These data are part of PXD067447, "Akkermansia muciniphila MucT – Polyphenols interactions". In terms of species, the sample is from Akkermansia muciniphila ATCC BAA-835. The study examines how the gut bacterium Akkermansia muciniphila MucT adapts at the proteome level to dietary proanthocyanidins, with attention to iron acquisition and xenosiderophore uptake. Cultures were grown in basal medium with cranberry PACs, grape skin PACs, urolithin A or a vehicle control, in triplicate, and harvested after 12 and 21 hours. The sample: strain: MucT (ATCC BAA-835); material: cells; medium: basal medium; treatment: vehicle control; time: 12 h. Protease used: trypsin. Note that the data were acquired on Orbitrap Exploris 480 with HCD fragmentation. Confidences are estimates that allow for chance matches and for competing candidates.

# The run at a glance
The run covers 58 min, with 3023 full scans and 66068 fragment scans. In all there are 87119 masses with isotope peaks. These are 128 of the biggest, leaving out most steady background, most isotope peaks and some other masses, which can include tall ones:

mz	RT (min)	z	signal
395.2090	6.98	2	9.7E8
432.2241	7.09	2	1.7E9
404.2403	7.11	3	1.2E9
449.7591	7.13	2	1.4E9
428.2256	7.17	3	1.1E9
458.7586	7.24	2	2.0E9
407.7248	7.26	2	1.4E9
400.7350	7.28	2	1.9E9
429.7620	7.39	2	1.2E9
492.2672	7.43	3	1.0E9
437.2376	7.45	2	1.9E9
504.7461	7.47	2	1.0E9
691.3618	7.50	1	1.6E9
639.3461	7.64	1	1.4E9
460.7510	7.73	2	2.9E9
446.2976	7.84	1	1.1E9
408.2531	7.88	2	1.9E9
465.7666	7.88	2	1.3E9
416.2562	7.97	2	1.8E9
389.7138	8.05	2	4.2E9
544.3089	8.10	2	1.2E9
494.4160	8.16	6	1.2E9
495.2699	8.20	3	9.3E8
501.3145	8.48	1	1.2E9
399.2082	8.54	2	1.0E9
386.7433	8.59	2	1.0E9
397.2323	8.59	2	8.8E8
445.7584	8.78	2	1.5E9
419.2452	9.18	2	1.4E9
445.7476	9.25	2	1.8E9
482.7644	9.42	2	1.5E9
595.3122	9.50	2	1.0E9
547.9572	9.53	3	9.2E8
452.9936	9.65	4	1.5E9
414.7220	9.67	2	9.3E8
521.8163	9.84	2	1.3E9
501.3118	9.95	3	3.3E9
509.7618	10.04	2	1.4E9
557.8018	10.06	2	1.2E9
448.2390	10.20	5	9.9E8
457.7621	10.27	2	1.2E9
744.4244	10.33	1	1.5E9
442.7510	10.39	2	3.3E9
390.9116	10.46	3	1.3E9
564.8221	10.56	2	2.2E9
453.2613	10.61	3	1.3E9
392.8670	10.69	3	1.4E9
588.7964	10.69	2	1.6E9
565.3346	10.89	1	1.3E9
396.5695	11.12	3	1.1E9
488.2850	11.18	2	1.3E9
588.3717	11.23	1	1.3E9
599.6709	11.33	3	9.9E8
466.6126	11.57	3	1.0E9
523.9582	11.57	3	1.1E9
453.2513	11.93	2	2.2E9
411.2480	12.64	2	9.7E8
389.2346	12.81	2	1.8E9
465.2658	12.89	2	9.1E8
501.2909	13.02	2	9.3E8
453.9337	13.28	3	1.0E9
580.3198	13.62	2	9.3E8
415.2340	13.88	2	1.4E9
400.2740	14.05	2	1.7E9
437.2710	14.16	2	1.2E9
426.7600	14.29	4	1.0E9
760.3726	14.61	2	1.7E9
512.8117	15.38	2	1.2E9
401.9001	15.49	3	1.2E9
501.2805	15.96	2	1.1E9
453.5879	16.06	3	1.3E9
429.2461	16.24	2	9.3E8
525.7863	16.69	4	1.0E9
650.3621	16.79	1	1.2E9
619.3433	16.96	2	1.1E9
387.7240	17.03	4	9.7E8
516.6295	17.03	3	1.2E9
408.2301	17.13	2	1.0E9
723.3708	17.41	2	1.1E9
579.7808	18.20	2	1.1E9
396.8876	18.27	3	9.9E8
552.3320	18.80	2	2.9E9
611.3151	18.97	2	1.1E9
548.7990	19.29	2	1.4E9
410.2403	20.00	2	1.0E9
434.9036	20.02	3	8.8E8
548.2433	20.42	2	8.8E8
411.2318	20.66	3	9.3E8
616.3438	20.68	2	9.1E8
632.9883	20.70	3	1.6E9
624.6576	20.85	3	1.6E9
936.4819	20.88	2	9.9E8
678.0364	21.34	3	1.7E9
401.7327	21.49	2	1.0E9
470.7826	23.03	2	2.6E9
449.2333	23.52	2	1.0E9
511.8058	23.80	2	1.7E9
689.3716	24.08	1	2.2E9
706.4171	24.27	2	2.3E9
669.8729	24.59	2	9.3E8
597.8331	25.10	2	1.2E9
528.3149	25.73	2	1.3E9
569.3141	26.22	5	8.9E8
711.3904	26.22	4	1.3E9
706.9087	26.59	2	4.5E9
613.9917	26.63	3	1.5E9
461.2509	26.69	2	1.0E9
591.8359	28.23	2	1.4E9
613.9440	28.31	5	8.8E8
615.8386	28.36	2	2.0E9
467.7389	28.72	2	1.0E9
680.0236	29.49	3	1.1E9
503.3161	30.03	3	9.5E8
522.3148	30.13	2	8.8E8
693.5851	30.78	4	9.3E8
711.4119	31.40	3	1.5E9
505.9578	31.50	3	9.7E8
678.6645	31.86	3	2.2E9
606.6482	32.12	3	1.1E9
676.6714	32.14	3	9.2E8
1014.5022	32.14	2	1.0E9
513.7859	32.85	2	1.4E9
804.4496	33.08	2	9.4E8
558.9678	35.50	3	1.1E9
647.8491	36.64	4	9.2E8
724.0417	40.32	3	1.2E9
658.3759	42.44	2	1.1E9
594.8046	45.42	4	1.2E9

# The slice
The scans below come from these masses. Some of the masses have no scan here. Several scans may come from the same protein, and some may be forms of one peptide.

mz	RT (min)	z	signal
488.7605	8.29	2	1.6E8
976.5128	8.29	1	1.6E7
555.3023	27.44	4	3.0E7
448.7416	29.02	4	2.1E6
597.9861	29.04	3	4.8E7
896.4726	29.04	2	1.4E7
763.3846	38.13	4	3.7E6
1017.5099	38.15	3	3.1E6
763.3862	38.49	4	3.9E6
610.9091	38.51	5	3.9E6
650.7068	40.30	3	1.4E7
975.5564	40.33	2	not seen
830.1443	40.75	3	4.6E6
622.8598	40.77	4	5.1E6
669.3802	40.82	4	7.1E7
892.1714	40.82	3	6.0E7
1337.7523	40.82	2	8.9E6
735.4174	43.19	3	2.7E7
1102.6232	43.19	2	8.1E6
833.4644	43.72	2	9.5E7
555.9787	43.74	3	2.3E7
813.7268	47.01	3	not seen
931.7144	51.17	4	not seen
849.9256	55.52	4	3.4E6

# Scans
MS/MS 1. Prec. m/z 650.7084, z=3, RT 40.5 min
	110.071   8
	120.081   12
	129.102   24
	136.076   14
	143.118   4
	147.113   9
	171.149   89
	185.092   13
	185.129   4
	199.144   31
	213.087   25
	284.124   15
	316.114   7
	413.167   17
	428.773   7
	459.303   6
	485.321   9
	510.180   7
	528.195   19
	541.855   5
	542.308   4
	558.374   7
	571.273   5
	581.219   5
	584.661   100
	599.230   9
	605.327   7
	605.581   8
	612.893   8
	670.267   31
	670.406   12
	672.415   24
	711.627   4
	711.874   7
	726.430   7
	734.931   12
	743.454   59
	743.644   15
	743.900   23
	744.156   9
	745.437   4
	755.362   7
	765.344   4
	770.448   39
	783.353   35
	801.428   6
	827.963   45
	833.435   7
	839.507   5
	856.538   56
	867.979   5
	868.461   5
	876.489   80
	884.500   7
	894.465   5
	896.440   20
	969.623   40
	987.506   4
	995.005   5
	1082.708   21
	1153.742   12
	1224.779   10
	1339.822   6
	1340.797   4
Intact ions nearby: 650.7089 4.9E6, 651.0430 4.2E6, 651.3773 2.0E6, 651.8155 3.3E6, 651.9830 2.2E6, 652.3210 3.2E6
Fragment assignments:
| m/z | ion |
|---|---|
| 147.113 | y1 |
| 459.303 | y4 |
| 558.374 | y5 |
| 672.415 | y6 |
| 743.454 | y7 |
| 856.538 | y8 |
| 428.773 | y8++ |
| 969.623 | y9 |
| 485.321 | y9++ |
| 1082.708 | y10 |
| 541.855 | y10++ |
| 1153.742 | y11 |
| 1224.779 | y12 |
| 612.893 | y12++ |
| 1339.822 | y13 |
| 670.406 | y13++ |
| 734.931 | y14++ |
| 770.448 | y15++ |
| 827.963 | y16++ |
| 876.489 | y17++ |
| 584.661 | y17+++ |
| 199.144 | b2 |
| 129.102 | y1-H2O |
| 726.430 | y7-NH3 |
| 839.507 | y8-NH3 |
| 867.979 | y17-NH3++ |
| 171.149 | a2 |
| 185.092 | int PD-CO |
| 185.129 | int AL |
| 213.087 | int PD |
| 284.124 | int PDA |
| 316.114 | int DAE |
| 413.167 | int PDAE |
| 528.195 | int PDAED |
| 599.230 | int PDAEDA |
Call: VVPDAEDAALLLANVRGVK (high)

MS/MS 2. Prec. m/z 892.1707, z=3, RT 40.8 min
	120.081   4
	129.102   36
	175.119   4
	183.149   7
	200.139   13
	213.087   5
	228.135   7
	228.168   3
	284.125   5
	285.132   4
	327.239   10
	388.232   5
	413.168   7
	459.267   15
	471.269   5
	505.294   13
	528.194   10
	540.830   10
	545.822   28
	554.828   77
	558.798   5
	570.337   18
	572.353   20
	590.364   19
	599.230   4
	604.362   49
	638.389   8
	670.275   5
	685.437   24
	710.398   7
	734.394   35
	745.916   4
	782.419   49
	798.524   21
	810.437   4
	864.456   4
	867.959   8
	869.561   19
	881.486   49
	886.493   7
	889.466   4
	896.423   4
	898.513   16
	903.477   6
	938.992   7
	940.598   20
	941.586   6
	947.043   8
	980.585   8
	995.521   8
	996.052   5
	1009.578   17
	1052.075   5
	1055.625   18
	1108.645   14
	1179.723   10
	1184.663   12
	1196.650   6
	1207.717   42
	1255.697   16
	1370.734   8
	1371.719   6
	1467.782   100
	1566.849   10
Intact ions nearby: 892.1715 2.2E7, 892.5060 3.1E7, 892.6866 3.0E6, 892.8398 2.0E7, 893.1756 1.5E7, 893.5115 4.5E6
Fragment assignments:
| m/z | ion |
|---|---|
| 175.119 | y1 |
| 388.232 | y3 |
| 459.267 | y4 |
| 572.353 | y5 |
| 685.437 | y6 |
| 798.524 | y7 |
| 869.561 | y8 |
| 940.598 | y9 |
| 1055.625 | y10 |
| 1184.663 | y11 |
| 1255.697 | y12 |
| 1370.734 | y13 |
| 1467.782 | y14 |
| 734.394 | y14++ |
| 1566.849 | y15 |
| 947.043 | y18++ |
| 228.135 | b2 |
| 471.269 | b4 |
| 570.337 | b5 |
| 782.419 | b7 |
| 881.486 | b8 |
| 1009.578 | b9 |
| 505.294 | b9++ |
| 1108.645 | b10 |
| 554.828 | b10++ |
| 1207.717 | b11 |
| 604.362 | b11++ |
| 710.398 | b13++ |
| 745.916 | b14++ |
| 810.437 | b15++ |
| 867.959 | b16++ |
| 903.477 | b17++ |
| 938.992 | b18++ |
| 1052.075 | b20++ |
| 996.052 | y19-NH3++ |
| 864.456 | b8-NH3 |
| 545.822 | b10-H2O++ |
| 200.139 | a2 |
| 1179.723 | a11 |
| 886.493 | prec-NH3+++ |
| 213.087 | int PD |
| 284.125 | int PDA |
| 327.239 | int VKV |
| 413.168 | int PDAE |
| 528.194 | int PDAED |
| 599.230 | int PDAEDA |
| 638.389 | int PDVKVV |
Call: NLSRVPDVKVVPDAEDAALLLANVR (high)

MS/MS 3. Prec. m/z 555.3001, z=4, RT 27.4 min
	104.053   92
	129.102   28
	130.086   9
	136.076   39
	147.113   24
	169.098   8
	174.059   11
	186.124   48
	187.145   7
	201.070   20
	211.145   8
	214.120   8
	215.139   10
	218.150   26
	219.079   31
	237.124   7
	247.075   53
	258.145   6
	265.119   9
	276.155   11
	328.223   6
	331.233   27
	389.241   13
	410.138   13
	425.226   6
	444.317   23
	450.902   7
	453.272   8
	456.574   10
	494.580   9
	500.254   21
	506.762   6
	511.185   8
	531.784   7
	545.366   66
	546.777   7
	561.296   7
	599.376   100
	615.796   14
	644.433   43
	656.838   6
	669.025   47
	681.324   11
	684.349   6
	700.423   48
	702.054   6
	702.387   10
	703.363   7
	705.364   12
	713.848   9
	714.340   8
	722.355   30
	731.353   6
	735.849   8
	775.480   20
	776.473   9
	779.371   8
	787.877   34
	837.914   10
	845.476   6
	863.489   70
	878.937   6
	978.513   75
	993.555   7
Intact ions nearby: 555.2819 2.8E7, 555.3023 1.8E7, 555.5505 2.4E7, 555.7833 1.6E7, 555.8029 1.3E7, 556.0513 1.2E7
Fragment assignments:
| m/z | ion |
|---|---|
| 147.113 | y1 |
| 218.150 | y2 |
| 331.233 | y3 |
| 444.317 | y4 |
| 545.366 | y5 |
| 644.433 | y6 |
| 775.480 | y7 |
| 993.555 | y9 |
| 669.025 | y17+++ |
| 702.054 | y18+++ |
| 214.120 | b2 |
| 531.784 | b9++ |
| 656.838 | b11++ |
| 722.355 | b12++ |
| 787.877 | b13++ |
| 129.102 | y1-H2O |
| 130.086 | y1-NH3 |
| 713.848 | b12-NH3++ |
| 878.937 | b15-H2O++ |
| 186.124 | a2 |
| 187.145 | int TL-CO |
| 201.070 | int SM-H2O |
| 215.139 | int TL |
| 219.079 | int SM |
| 258.145 | int KE |
| 328.223 | int TLL |
| 104.053 | imm. M |
| 136.076 | imm. Y |
| 702.387 | y18+++ M+1 |
Call: NVGRYSKEKYSMMVTLLAK (high)
Probably co-isolated: MDYTPLIEK [z=2] - b2 247.075, y2 276.155, y3 389.241, b3 410.138, b4 511.185, y5 599.376, y6 700.423, y7 863.489, y8 978.513

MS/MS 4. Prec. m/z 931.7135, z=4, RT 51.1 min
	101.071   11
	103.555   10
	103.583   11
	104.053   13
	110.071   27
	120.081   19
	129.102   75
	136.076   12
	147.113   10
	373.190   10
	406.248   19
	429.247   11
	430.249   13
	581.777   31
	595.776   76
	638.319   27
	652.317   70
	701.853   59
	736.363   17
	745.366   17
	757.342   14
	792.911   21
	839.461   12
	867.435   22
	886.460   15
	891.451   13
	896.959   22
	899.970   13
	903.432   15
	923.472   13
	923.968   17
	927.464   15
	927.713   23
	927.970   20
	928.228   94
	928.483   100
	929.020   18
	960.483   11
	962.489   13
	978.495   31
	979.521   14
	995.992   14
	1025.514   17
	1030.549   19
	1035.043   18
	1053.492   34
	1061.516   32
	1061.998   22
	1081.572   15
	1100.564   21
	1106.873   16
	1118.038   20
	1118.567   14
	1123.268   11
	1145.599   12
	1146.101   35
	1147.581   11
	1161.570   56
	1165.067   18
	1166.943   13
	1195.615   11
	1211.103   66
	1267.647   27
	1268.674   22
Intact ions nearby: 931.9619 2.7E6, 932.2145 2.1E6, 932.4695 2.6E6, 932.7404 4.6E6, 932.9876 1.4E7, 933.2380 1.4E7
Fragment assignments:
| m/z | ion |
|---|---|
| 147.113 | y1 |
| 406.248 | y3 |
| 960.483 | y16++ |
| 995.992 | y17++ |
| 1061.516 | y18++ |
| 1118.038 | y19++ |
| 1161.570 | y20++ |
| 1211.103 | y21++ |
| 1267.647 | y22++ |
| 757.342 | b6 |
| 1053.492 | b10 |
| 595.776 | b11++ |
| 652.317 | b12++ |
| 701.853 | b13++ |
| 745.366 | b14++ |
| 867.435 | b16++ |
| 1025.514 | b28+++ |
| 1106.873 | b30+++ |
| 129.102 | y1-H2O |
| 736.363 | b14-H2O++ |
| 792.911 | b15-H2O++ |
| 927.464 | prec-NH3++++ |
| 101.071 | imm. Q |
| 104.053 | imm. M |
| 110.071 | imm. H |
| 927.713 | prec-NH3++++ M+1 |
| 927.970 | prec-NH3++++ M+2 |
Call: GNRENWPGAAHLVSIMAQMDDNIARQVVEDMKK (fairly high)

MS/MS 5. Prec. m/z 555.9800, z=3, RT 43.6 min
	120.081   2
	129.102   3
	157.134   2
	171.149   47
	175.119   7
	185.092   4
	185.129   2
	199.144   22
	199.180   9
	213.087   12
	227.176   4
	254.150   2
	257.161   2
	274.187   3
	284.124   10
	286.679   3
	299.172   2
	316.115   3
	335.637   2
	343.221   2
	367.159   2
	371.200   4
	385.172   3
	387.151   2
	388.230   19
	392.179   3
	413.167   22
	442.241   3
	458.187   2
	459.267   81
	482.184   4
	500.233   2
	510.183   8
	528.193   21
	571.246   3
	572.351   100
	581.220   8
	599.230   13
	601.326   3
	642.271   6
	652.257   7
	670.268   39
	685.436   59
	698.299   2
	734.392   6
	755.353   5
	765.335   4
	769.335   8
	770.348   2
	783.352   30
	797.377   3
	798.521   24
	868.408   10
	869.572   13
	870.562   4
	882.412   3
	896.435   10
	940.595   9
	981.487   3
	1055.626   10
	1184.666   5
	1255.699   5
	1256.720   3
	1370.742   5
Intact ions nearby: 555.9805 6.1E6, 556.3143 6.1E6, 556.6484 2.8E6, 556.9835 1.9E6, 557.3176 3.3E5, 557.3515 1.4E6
Relative to scan 1, this peptide measures about 284.19 Da lighter. Shared peaks include scan 1's b2. Shifted by that mass: that scan's y4 to 175.119 (y1 here), y5 to 274.187 (y2 here), y6 to 388.230 (y3 here), y7 to 459.267 (y4 here), y8 to 572.351 (y5 here).
Fragment assignments:
| m/z | ion |
|---|---|
| 175.119 | y1 |
| 274.187 | y2 |
| 388.230 | y3 |
| 459.267 | y4 |
| 572.351 | y5 |
| 286.679 | y5++ |
| 685.436 | y6 |
| 343.221 | y6++ |
| 798.521 | y7 |
| 940.595 | y9 |
| 1055.626 | y10 |
| 1184.666 | y11 |
| 1255.699 | y12 |
| 734.392 | y14++ |
| 199.144 | b2 |
| 868.408 | b9 |
| 981.487 | b10 |
| 257.161 | y2-NH3 |
| 371.200 | y3-NH3 |
| 442.241 | y4-NH3 |
| 171.149 | a2 |
| 157.134 | int AL-CO |
| 185.092 | int PD-CO |
| 185.129 | int AL |
| 199.180 | int LL-CO |
| 213.087 | int PD |
| 227.176 | int LL |
| 284.124 | int PDA |
| 299.172 | int LAN |
| 316.115 | int DAE |
| 387.151 | int AEDA |
| 413.167 | int PDAE |
| 528.193 | int PDAED |
| 599.230 | int PDAEDA |
Call: VVPDAEDAALLLANVR (high)

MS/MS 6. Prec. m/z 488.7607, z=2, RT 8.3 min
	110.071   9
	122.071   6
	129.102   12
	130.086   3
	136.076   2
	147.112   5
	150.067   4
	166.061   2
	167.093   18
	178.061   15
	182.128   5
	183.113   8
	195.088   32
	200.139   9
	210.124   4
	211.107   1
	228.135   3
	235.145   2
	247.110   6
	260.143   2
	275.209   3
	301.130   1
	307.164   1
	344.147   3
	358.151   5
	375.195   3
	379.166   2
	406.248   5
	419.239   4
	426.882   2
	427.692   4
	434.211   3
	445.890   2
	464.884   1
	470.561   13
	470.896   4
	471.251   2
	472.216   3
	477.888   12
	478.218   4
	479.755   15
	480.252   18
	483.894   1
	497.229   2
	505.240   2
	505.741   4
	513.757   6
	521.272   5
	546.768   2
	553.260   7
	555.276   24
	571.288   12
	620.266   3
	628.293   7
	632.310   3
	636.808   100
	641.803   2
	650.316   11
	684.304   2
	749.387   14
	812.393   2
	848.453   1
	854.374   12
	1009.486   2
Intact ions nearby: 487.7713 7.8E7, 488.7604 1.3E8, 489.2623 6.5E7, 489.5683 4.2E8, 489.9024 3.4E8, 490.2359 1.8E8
Fragment assignments:
| m/z | ion |
|---|---|
| 147.112 | y1 |
| 275.209 | y2 |
| 406.248 | y3 |
| 521.272 | y4 |
| 650.316 | y5 |
| 749.387 | y6 |
| 375.195 | y6++ |
| 848.453 | y7 |
| 228.135 | b2 |
| 129.102 | y1-H2O |
| 130.086 | y1-NH3 |
| 632.310 | y5-H2O |
| 210.124 | b2-H2O |
| 211.107 | b2-NH3 |
| 553.260 | b5-H2O |
| 684.304 | b6-H2O |
| 812.393 | b7-H2O |
| 200.139 | a2 |
| 479.755 | prec-H2O++ |
| 344.147 | int VED |
Call: QVVEDMKK (high)

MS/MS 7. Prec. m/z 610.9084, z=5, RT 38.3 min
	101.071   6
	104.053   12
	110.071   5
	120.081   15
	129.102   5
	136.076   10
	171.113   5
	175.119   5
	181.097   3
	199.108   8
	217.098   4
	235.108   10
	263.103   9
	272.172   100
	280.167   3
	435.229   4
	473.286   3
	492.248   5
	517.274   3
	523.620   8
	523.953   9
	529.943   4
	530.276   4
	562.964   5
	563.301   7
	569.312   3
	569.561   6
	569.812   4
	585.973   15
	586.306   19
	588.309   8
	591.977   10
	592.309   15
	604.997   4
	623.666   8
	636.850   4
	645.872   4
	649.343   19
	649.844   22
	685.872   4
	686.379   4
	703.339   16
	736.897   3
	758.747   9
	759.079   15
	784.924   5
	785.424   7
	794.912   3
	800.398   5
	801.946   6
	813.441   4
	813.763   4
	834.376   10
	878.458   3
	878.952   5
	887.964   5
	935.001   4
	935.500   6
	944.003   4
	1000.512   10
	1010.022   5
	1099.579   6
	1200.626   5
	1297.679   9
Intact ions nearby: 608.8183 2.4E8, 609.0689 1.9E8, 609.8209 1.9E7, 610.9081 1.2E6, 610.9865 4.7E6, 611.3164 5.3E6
Fragment assignments:
| m/z | ion |
|---|---|
| 175.119 | y1 |
| 473.286 | y4 |
| 588.309 | y5 |
| 703.339 | y6 |
| 834.376 | y7 |
| 492.248 | b14+++ |
| 529.943 | b15+++ |
| 562.964 | b16+++ |
| 591.977 | b17+++ |
| 944.003 | b18++ |
| 878.458 | b17-H2O++ |
| 878.952 | b17-NH3++ |
| 935.001 | b18-H2O++ |
| 1000.512 | b19-H2O++ |
| 129.102 | a2 |
| 101.071 | imm. Q |
| 104.053 | imm. M |
| 110.071 | imm. H |
| 530.276 | b15+++ M+1 |
| 563.301 | b16+++ M+1 |
| 592.309 | b17+++ M+1 |
| 935.500 | b18-H2O++ M+1 |
Call: GVKGNRENWPGAAHLVSIMAQMDDNIAR (fairly high)

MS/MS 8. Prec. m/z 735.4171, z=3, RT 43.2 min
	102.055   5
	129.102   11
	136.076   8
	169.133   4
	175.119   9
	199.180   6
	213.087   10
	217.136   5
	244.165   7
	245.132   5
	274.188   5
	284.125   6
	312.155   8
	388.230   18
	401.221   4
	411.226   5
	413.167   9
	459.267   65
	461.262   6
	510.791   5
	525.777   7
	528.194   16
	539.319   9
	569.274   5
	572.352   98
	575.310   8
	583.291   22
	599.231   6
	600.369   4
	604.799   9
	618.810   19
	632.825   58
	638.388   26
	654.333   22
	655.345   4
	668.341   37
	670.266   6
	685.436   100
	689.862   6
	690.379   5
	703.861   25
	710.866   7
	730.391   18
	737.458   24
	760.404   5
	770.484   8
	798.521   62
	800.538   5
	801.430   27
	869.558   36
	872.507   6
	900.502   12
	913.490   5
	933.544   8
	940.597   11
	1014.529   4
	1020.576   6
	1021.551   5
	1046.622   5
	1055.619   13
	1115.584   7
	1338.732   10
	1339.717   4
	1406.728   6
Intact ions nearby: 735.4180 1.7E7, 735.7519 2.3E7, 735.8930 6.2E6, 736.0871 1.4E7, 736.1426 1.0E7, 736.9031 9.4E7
Against scan 2, the neutral mass is about 470.26 Da lighter. Recurring here: scan 2's y3, y4, y5, y6, y7, y8, y9 and y10. Moved by the same mass: scan 2's b7 to 312.155 (b3 here), b8 to 411.226 (b4 here), b9 to 539.319 (b5 here), b10 to 638.388 (b6 here), b11 to 737.458 (b7 here).
Fragment assignments:
| m/z | ion |
|---|---|
| 175.119 | y1 |
| 274.188 | y2 |
| 388.230 | y3 |
| 459.267 | y4 |
| 572.352 | y5 |
| 685.436 | y6 |
| 798.521 | y7 |
| 869.558 | y8 |
| 940.597 | y9 |
| 1055.619 | y10 |
| 312.155 | b3 |
| 411.226 | b4 |
| 539.319 | b5 |
| 638.388 | b6 |
| 737.458 | b7 |
| 1020.576 | b10 |
| 510.791 | b10++ |
| 575.310 | b11++ |
| 632.825 | b12++ |
| 668.341 | b13++ |
| 1406.728 | b14 |
| 703.861 | b14++ |
| 760.404 | b15++ |
| 900.502 | b18-NH3++ |
| 169.133 | a2 |
| 213.087 | int PD |
| 284.125 | int PDA |
| 413.167 | int PDAE |
| 528.194 | int PDAED |
| 599.231 | int PDAEDA |
| 102.055 | imm. E |
Call: VPDVKVVPDAEDAALLLANVR (high)
Probably co-isolated: LRMLTDAVTSDASQIYELYGIDIKPK [z=4] - y2 244.165, y5 600.369, b6 730.391, b7 801.430, y8 933.544, y9 1046.622, y11 1338.732

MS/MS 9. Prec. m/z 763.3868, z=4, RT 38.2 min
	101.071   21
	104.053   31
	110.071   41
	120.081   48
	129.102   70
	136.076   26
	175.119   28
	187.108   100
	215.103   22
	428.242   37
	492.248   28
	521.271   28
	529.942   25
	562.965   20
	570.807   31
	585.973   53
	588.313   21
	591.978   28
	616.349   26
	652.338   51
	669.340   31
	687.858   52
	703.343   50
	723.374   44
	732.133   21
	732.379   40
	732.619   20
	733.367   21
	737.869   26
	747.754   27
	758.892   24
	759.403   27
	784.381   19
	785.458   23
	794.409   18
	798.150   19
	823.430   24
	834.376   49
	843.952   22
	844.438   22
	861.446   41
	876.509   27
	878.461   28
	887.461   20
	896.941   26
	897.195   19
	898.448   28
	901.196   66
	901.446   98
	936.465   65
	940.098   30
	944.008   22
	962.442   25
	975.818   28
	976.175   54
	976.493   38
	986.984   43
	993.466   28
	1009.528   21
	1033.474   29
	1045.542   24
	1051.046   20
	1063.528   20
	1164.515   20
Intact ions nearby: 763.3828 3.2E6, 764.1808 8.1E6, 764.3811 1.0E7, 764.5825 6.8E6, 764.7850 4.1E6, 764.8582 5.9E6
The same neutral mass as scan 7, in a different charge state and at about the same time. The peaks in common include scan 7's b15+++, b16+++, b17+++, b18++, y1, y5, y6 and y7.
Fragment assignments:
| m/z | ion |
|---|---|
| 175.119 | y1 |
| 588.313 | y5 |
| 703.343 | y6 |
| 834.376 | y7 |
| 962.442 | y8 |
| 1033.474 | y9 |
| 1164.515 | y10 |
| 521.271 | b9++ |
| 669.340 | b13++ |
| 737.869 | b14++ |
| 492.248 | b14+++ |
| 794.409 | b15++ |
| 529.942 | b15+++ |
| 843.952 | b16++ |
| 562.965 | b16+++ |
| 887.461 | b17++ |
| 591.978 | b17+++ |
| 944.008 | b18++ |
| 1009.528 | b19++ |
| 878.461 | b17-H2O++ |
| 129.102 | a2 |
| 101.071 | imm. Q |
| 104.053 | imm. M |
| 110.071 | imm. H |
Call: GVKGNRENWPGAAHLVSIMAQMDDNIAR (fairly high)

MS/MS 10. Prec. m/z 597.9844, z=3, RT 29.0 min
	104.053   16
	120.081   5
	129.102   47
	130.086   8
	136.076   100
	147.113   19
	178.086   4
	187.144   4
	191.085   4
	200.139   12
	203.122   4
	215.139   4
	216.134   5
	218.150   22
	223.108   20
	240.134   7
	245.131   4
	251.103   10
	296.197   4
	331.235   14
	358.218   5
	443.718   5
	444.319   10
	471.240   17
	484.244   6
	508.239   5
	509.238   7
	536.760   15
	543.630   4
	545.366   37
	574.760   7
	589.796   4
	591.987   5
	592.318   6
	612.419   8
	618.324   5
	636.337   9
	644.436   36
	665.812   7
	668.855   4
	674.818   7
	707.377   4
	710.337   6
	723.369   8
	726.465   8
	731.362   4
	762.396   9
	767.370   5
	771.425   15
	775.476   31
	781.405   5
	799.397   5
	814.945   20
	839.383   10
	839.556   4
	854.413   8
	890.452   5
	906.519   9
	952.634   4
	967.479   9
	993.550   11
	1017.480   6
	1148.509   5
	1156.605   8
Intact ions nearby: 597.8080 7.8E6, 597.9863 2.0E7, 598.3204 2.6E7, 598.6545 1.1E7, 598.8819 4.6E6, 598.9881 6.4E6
Against scan 3, the neutral mass is about 426.24 Da lighter. Shared peaks include scan 3's y1, y2, y3, y4, y5, y6, y7 and y9. Shifted by that mass, divided by the ion's charge: scan 3's b11++ to 443.718 (b7++ here), b12++ to 509.238 (b8++ here), b13++ to 574.760 (b9++ here).
Fragment assignments:
| m/z | ion |
|---|---|
| 147.113 | y1 |
| 218.150 | y2 |
| 331.235 | y3 |
| 444.319 | y4 |
| 545.366 | y5 |
| 644.436 | y6 |
| 775.476 | y7 |
| 906.519 | y8 |
| 993.550 | y9 |
| 1156.605 | y10 |
| 707.377 | y12++ |
| 771.425 | y13++ |
| 814.945 | y14++ |
| 543.630 | y14+++ |
| 251.103 | b2 |
| 508.239 | b4 |
| 636.337 | b5 |
| 799.397 | b6 |
| 443.718 | b7++ |
| 1017.480 | b8 |
| 509.238 | b8++ |
| 1148.509 | b9 |
| 574.760 | b9++ |
| 674.818 | b11++ |
| 731.362 | b12++ |
| 129.102 | y1-H2O |
| 130.086 | y1-NH3 |
| 200.139 | y2-H2O |
| 618.324 | b5-H2O |
| 665.812 | b11-H2O++ |
| 223.108 | a2 |
| 591.987 | prec-H2O+++ |
| 592.318 | prec-NH3+++ |
| 187.144 | int TL-CO |
| 215.139 | int TL |
| 216.134 | int SK |
| 104.053 | imm. M |
| 136.076 | imm. Y |
Call: YSKEKYSMMVTLLAK (high)

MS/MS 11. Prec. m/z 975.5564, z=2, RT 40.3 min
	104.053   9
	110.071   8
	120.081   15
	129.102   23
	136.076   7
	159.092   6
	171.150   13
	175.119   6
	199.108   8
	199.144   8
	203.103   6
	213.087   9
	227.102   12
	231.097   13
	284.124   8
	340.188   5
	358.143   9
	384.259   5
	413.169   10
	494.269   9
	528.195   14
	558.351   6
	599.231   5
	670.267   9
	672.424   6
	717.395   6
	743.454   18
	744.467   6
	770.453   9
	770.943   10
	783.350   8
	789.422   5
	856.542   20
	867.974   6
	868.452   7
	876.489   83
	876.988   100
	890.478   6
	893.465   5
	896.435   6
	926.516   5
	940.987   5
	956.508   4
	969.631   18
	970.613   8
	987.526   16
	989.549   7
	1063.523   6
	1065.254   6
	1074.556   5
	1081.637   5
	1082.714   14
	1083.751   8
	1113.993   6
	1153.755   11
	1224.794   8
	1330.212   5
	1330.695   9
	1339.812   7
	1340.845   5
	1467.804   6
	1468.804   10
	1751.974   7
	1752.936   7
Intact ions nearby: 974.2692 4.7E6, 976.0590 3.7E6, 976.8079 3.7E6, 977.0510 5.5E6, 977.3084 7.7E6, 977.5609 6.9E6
The same neutral mass as scan 1, at another charge and at about the same time. The peaks in common include scan 1's y8, y9, y10, y11, y12, y13, y15++ and y17++.
Fragment assignments:
| m/z | ion |
|---|---|
| 672.424 | y6 |
| 743.454 | y7 |
| 856.542 | y8 |
| 969.631 | y9 |
| 1082.714 | y10 |
| 1153.755 | y11 |
| 1224.794 | y12 |
| 1339.812 | y13 |
| 770.453 | y15++ |
| 1751.974 | y17 |
| 876.489 | y17++ |
| 199.144 | b2 |
| 129.102 | y1-H2O |
| 867.974 | y17-NH3++ |
| 171.150 | a2 |
| 284.124 | int PDA |
| 413.169 | int PDAE |
| 528.195 | int PDAED |
| 599.231 | int PDAEDA |
| 876.988 | y17++ M+1 |
Call: VVPDAEDAALLLANVRGVK (high)

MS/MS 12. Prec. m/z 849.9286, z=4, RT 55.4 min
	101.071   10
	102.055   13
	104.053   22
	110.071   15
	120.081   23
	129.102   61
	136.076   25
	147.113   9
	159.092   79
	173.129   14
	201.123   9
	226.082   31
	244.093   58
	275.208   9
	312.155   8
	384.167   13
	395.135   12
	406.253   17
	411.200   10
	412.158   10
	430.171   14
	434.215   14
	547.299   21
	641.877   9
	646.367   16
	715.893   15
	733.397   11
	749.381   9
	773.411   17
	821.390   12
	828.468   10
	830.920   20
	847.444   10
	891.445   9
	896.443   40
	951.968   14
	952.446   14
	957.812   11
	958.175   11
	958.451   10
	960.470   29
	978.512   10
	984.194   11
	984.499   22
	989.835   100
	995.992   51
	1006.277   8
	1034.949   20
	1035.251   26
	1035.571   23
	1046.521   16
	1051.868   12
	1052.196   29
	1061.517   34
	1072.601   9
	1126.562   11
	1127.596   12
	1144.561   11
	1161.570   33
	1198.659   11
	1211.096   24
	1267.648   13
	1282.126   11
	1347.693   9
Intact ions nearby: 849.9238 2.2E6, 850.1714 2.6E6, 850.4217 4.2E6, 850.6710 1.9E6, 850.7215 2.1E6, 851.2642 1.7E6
Compared with scan 4, the neutral mass is about 327.14 Da lighter. Shared peaks include scan 4's y1, y3, y16++, y17++, y18++, y20++ and y22++.
Fragment assignments:
| m/z | ion |
|---|---|
| 147.113 | y1 |
| 275.208 | y2 |
| 406.253 | y3 |
| 749.381 | y6 |
| 715.893 | y12++ |
| 773.411 | y13++ |
| 830.920 | y14++ |
| 896.443 | y15++ |
| 960.470 | y16++ |
| 995.992 | y17++ |
| 1061.517 | y18++ |
| 1161.570 | y20++ |
| 1267.648 | y22++ |
| 989.835 | y27+++ |
| 1051.868 | y28+++ |
| 244.093 | b2 |
| 430.171 | b3 |
| 1211.096 | b22++ |
| 129.102 | y1-H2O |
| 951.968 | y16-NH3++ |
| 226.082 | b2-H2O |
| 412.158 | b3-H2O |
| 958.451 | b9-H2O |
| 1144.561 | b11-H2O |
| 102.055 | a1 |
| 173.129 | int SI-CO |
| 201.123 | int SI |
| 434.215 | int PGAAH |
| 547.299 | int PGAAHL |
| 101.071 | imm. Q |
| 104.053 | imm. M |
| 110.071 | imm. H |
| 159.092 | imm. W |
| 1052.196 | y28+++ M+1 |
Call: ENWPGAAHLVSIMAQMDDNIARQVVEDMKK (fairly high)

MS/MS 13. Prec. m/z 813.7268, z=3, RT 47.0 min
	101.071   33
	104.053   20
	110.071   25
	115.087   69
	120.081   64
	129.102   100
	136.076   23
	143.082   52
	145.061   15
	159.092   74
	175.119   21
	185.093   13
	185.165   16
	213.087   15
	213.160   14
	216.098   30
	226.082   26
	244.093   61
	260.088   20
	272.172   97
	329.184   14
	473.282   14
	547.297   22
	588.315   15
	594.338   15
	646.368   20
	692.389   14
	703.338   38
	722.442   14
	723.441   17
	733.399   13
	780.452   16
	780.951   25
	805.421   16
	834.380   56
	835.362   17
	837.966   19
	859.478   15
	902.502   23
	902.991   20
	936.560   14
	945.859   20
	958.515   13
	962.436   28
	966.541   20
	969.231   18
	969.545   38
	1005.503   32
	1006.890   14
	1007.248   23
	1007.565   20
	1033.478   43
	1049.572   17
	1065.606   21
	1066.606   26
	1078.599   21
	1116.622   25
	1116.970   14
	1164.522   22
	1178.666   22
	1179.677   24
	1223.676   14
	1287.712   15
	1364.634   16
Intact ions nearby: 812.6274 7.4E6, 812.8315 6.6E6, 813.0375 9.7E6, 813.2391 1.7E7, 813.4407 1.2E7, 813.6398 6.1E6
Relative to scan 7, this peptide measures about 611.35 Da lighter. The peaks in common include scan 7's y1, y4, y5, y6 and y7.
Fragment assignments:
| m/z | ion |
|---|---|
| 175.119 | y1 |
| 473.282 | y4 |
| 588.315 | y5 |
| 703.338 | y6 |
| 834.380 | y7 |
| 962.436 | y8 |
| 1033.478 | y9 |
| 1164.522 | y10 |
| 1364.634 | y12 |
| 1005.503 | y19++ |
| 244.093 | b2 |
| 226.082 | b2-H2O |
| 216.098 | a2 |
| 547.297 | int PGAAHL |
| 101.071 | imm. Q |
| 104.053 | imm. M |
| 110.071 | imm. H |
| 159.092 | imm. W |
Call: ENWPGAAHLVSIMAQMDDNIAR (high)

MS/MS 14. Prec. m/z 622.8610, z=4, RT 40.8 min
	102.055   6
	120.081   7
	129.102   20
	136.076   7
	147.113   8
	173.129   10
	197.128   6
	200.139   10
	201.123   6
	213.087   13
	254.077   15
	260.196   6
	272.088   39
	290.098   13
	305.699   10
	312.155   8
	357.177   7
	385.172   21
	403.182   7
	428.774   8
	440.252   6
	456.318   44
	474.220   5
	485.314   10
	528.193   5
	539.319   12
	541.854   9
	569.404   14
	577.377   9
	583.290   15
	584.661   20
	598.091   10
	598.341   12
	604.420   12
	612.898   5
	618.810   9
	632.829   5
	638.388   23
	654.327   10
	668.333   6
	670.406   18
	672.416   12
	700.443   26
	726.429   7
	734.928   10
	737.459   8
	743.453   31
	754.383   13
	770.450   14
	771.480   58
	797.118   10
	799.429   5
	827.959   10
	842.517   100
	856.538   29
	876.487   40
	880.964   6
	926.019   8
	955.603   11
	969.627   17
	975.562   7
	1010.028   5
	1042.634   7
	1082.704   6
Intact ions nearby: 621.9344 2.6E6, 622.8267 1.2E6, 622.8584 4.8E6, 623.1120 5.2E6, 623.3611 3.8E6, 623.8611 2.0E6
Relative to scan 8, the neutral mass is about 284.19 Da heavier. The peaks in common include that scan's b3, b5, b6, b7, b12++ and b13++. Moved by the same mass: scan 8's y3 to 672.416 (y6 here), y4 to 743.453 (y7 here), y5 to 856.538 (y8 here), y6 to 969.627 (y9 here), y7 to 1082.704 (y10 here).
Fragment assignments:
| m/z | ion |
|---|---|
| 147.113 | y1 |
| 672.416 | y6 |
| 743.453 | y7 |
| 856.538 | y8 |
| 428.774 | y8++ |
| 969.627 | y9 |
| 485.314 | y9++ |
| 1082.704 | y10 |
| 541.854 | y10++ |
| 577.377 | y11++ |
| 612.898 | y12++ |
| 670.406 | y13++ |
| 734.928 | y14++ |
| 770.450 | y15++ |
| 827.959 | y16++ |
| 876.487 | y17++ |
| 584.661 | y17+++ |
| 926.019 | y18++ |
| 975.562 | y19++ |
| 726.429 | y21+++ |
| 797.118 | y23+++ |
| 598.091 | y23++++ |
| 197.128 | b2 |
| 312.155 | b3 |
| 539.319 | b5 |
| 638.388 | b6 |
| 737.459 | b7 |
| 632.829 | b12++ |
| 668.333 | b13++ |
| 129.102 | y1-H2O |
| 440.252 | int PDVK |
| 528.193 | int PDAED |
| 102.055 | imm. E |
| 598.341 | y23++++ M+1 |
Call: VPDVKVVPDAEDAALLLANVRGVK (high)
Probably co-isolated: DSSIAAMLPVLK [z=2] - y2 260.196, b3 290.098, b4 403.182, y4 456.318, b5 474.220, y5 569.404, y6 700.443, y7 771.480, y8 842.517, y9 955.603, y10 1042.634

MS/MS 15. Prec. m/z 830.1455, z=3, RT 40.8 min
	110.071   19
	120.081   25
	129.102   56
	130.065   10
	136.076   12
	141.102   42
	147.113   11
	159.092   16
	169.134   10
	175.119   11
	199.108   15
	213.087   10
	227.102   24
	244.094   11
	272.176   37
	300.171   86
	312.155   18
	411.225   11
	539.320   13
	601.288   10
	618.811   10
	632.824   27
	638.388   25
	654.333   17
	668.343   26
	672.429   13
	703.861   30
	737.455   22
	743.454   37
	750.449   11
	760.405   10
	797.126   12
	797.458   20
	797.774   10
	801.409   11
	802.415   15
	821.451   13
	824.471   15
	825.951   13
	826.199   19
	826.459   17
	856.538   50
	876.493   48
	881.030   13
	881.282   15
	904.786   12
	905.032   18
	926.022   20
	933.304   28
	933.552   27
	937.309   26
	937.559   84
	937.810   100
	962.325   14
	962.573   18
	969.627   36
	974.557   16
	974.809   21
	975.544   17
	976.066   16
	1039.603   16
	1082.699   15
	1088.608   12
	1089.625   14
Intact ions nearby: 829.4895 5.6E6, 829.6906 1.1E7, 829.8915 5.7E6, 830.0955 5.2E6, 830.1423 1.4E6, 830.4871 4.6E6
The same neutral mass as scan 14, in a different charge state and at about the same time. Shared peaks include scan 14's y1, y7, y8, y9, y10, y17++, y18++ and y23+++.
Fragment assignments:
| m/z | ion |
|---|---|
| 147.113 | y1 |
| 743.454 | y7 |
| 856.538 | y8 |
| 969.627 | y9 |
| 1082.699 | y10 |
| 876.493 | y17++ |
| 926.022 | y18++ |
| 1039.603 | y20++ |
| 797.126 | y23+++ |
| 312.155 | b3 |
| 411.225 | b4 |
| 539.320 | b5 |
| 638.388 | b6 |
| 737.455 | b7 |
| 632.824 | b12++ |
| 668.343 | b13++ |
| 703.861 | b14++ |
| 760.405 | b15++ |
| 129.102 | y1-H2O |
| 169.134 | a2 |
| 824.471 | prec-NH3+++ |
| 797.458 | y23+++ M+1 |
Call: VPDVKVVPDAEDAALLLANVRGVK (high)

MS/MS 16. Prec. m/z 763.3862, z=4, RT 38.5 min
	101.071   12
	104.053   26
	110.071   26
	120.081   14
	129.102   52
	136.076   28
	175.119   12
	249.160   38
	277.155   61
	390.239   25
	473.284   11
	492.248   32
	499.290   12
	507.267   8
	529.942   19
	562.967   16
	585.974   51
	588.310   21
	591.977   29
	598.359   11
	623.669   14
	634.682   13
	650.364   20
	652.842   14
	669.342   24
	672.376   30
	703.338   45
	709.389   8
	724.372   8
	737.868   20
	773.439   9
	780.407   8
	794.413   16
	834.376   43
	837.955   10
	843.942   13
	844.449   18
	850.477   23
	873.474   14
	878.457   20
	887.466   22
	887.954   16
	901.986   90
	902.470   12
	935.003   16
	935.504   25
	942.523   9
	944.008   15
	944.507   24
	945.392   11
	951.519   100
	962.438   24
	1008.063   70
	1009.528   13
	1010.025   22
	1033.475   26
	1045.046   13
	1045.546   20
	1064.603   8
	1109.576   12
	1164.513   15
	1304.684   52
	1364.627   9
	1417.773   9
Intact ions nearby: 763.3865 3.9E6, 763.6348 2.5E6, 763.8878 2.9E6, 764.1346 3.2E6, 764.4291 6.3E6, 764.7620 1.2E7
Same precursor as scan 9 and at about the same time. The peaks in common include scan 9's b19++, y1, y5, y6, y7, y8, y9 and y10.
Fragment assignments:
| m/z | ion |
|---|---|
| 175.119 | y1 |
| 473.284 | y4 |
| 588.310 | y5 |
| 703.338 | y6 |
| 834.376 | y7 |
| 962.438 | y8 |
| 1033.475 | y9 |
| 1164.513 | y10 |
| 1364.627 | y12 |
| 669.342 | b13++ |
| 737.868 | b14++ |
| 492.248 | b14+++ |
| 794.413 | b15++ |
| 529.942 | b15+++ |
| 843.942 | b16++ |
| 562.967 | b16+++ |
| 887.466 | b17++ |
| 591.977 | b17+++ |
| 944.008 | b18++ |
| 1009.528 | b19++ |
| 1045.046 | b20++ |
| 724.372 | b7-NH3 |
| 878.457 | b17-H2O++ |
| 935.003 | b18-H2O++ |
| 935.504 | b18-NH3++ |
| 129.102 | a2 |
| 101.071 | imm. Q |
| 104.053 | imm. M |
| 110.071 | imm. H |
| 844.449 | b16++ M+1 |
| 944.507 | b18++ M+1 |
| 1010.025 | b19++ M+1 |
| 1045.546 | b20++ M+1 |
Call: GVKGNRENWPGAAHLVSIMAQMDDNIAR (fairly high)

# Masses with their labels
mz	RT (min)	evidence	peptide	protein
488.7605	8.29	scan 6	QVVEDMKK	Uncharacterized protein (B2ULS6)
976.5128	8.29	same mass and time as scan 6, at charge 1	QVVEDMKK	Uncharacterized protein (B2ULS6)
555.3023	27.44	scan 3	NVGRYSKEKYSMMVTLLAK	Uncharacterized protein (B2ULS6)
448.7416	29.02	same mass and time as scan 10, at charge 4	YSKEKYSMMVTLLAK	Uncharacterized protein (B2ULS6)
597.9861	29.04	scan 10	YSKEKYSMMVTLLAK	Uncharacterized protein (B2ULS6)
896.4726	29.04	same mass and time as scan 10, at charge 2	YSKEKYSMMVTLLAK	Uncharacterized protein (B2ULS6)
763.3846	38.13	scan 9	GVKGNRENWPGAAHLVSIMAQMDDNIAR	Uncharacterized protein (B2ULS6)
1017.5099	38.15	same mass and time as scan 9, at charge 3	GVKGNRENWPGAAHLVSIMAQMDDNIAR	Uncharacterized protein (B2ULS6)
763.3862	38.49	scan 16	GVKGNRENWPGAAHLVSIMAQMDDNIAR	Uncharacterized protein (B2ULS6)
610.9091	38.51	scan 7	GVKGNRENWPGAAHLVSIMAQMDDNIAR	Uncharacterized protein (B2ULS6)
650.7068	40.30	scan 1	VVPDAEDAALLLANVRGVK	Uncharacterized protein (B2ULS6)
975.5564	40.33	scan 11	VVPDAEDAALLLANVRGVK	Uncharacterized protein (B2ULS6)
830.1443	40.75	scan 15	VPDVKVVPDAEDAALLLANVRGVK	Uncharacterized protein (B2ULS6)
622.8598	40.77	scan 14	VPDVKVVPDAEDAALLLANVRGVK	Uncharacterized protein (B2ULS6)
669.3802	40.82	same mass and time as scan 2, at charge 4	NLSRVPDVKVVPDAEDAALLLANVR	Uncharacterized protein (B2ULS6)
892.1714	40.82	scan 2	NLSRVPDVKVVPDAEDAALLLANVR	Uncharacterized protein (B2ULS6)
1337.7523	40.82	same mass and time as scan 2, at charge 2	NLSRVPDVKVVPDAEDAALLLANVR	Uncharacterized protein (B2ULS6)
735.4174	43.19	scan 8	VPDVKVVPDAEDAALLLANVR	Uncharacterized protein (B2ULS6)
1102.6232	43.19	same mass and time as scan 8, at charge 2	VPDVKVVPDAEDAALLLANVR	Uncharacterized protein (B2ULS6)
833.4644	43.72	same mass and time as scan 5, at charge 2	VVPDAEDAALLLANVR	Uncharacterized protein (B2ULS6)
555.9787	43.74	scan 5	VVPDAEDAALLLANVR	Uncharacterized protein (B2ULS6)
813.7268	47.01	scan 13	ENWPGAAHLVSIMAQMDDNIAR	Uncharacterized protein (B2ULS6)
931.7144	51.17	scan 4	GNRENWPGAAHLVSIMAQMDDNIARQVVEDMKK	Uncharacterized protein (B2ULS6)
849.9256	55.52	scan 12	ENWPGAAHLVSIMAQMDDNIARQVVEDMKK	Uncharacterized protein (B2ULS6)

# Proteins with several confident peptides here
- Scans 1, 2, 3, 4, 5, 6, 7, 8, 9, 10, 11, 12, 13, 14, 15 and 16: 12 peptides of Uncharacterized protein (Amuc_0126, B2ULS6). These scans cover residues 365-444 of its 769 residues.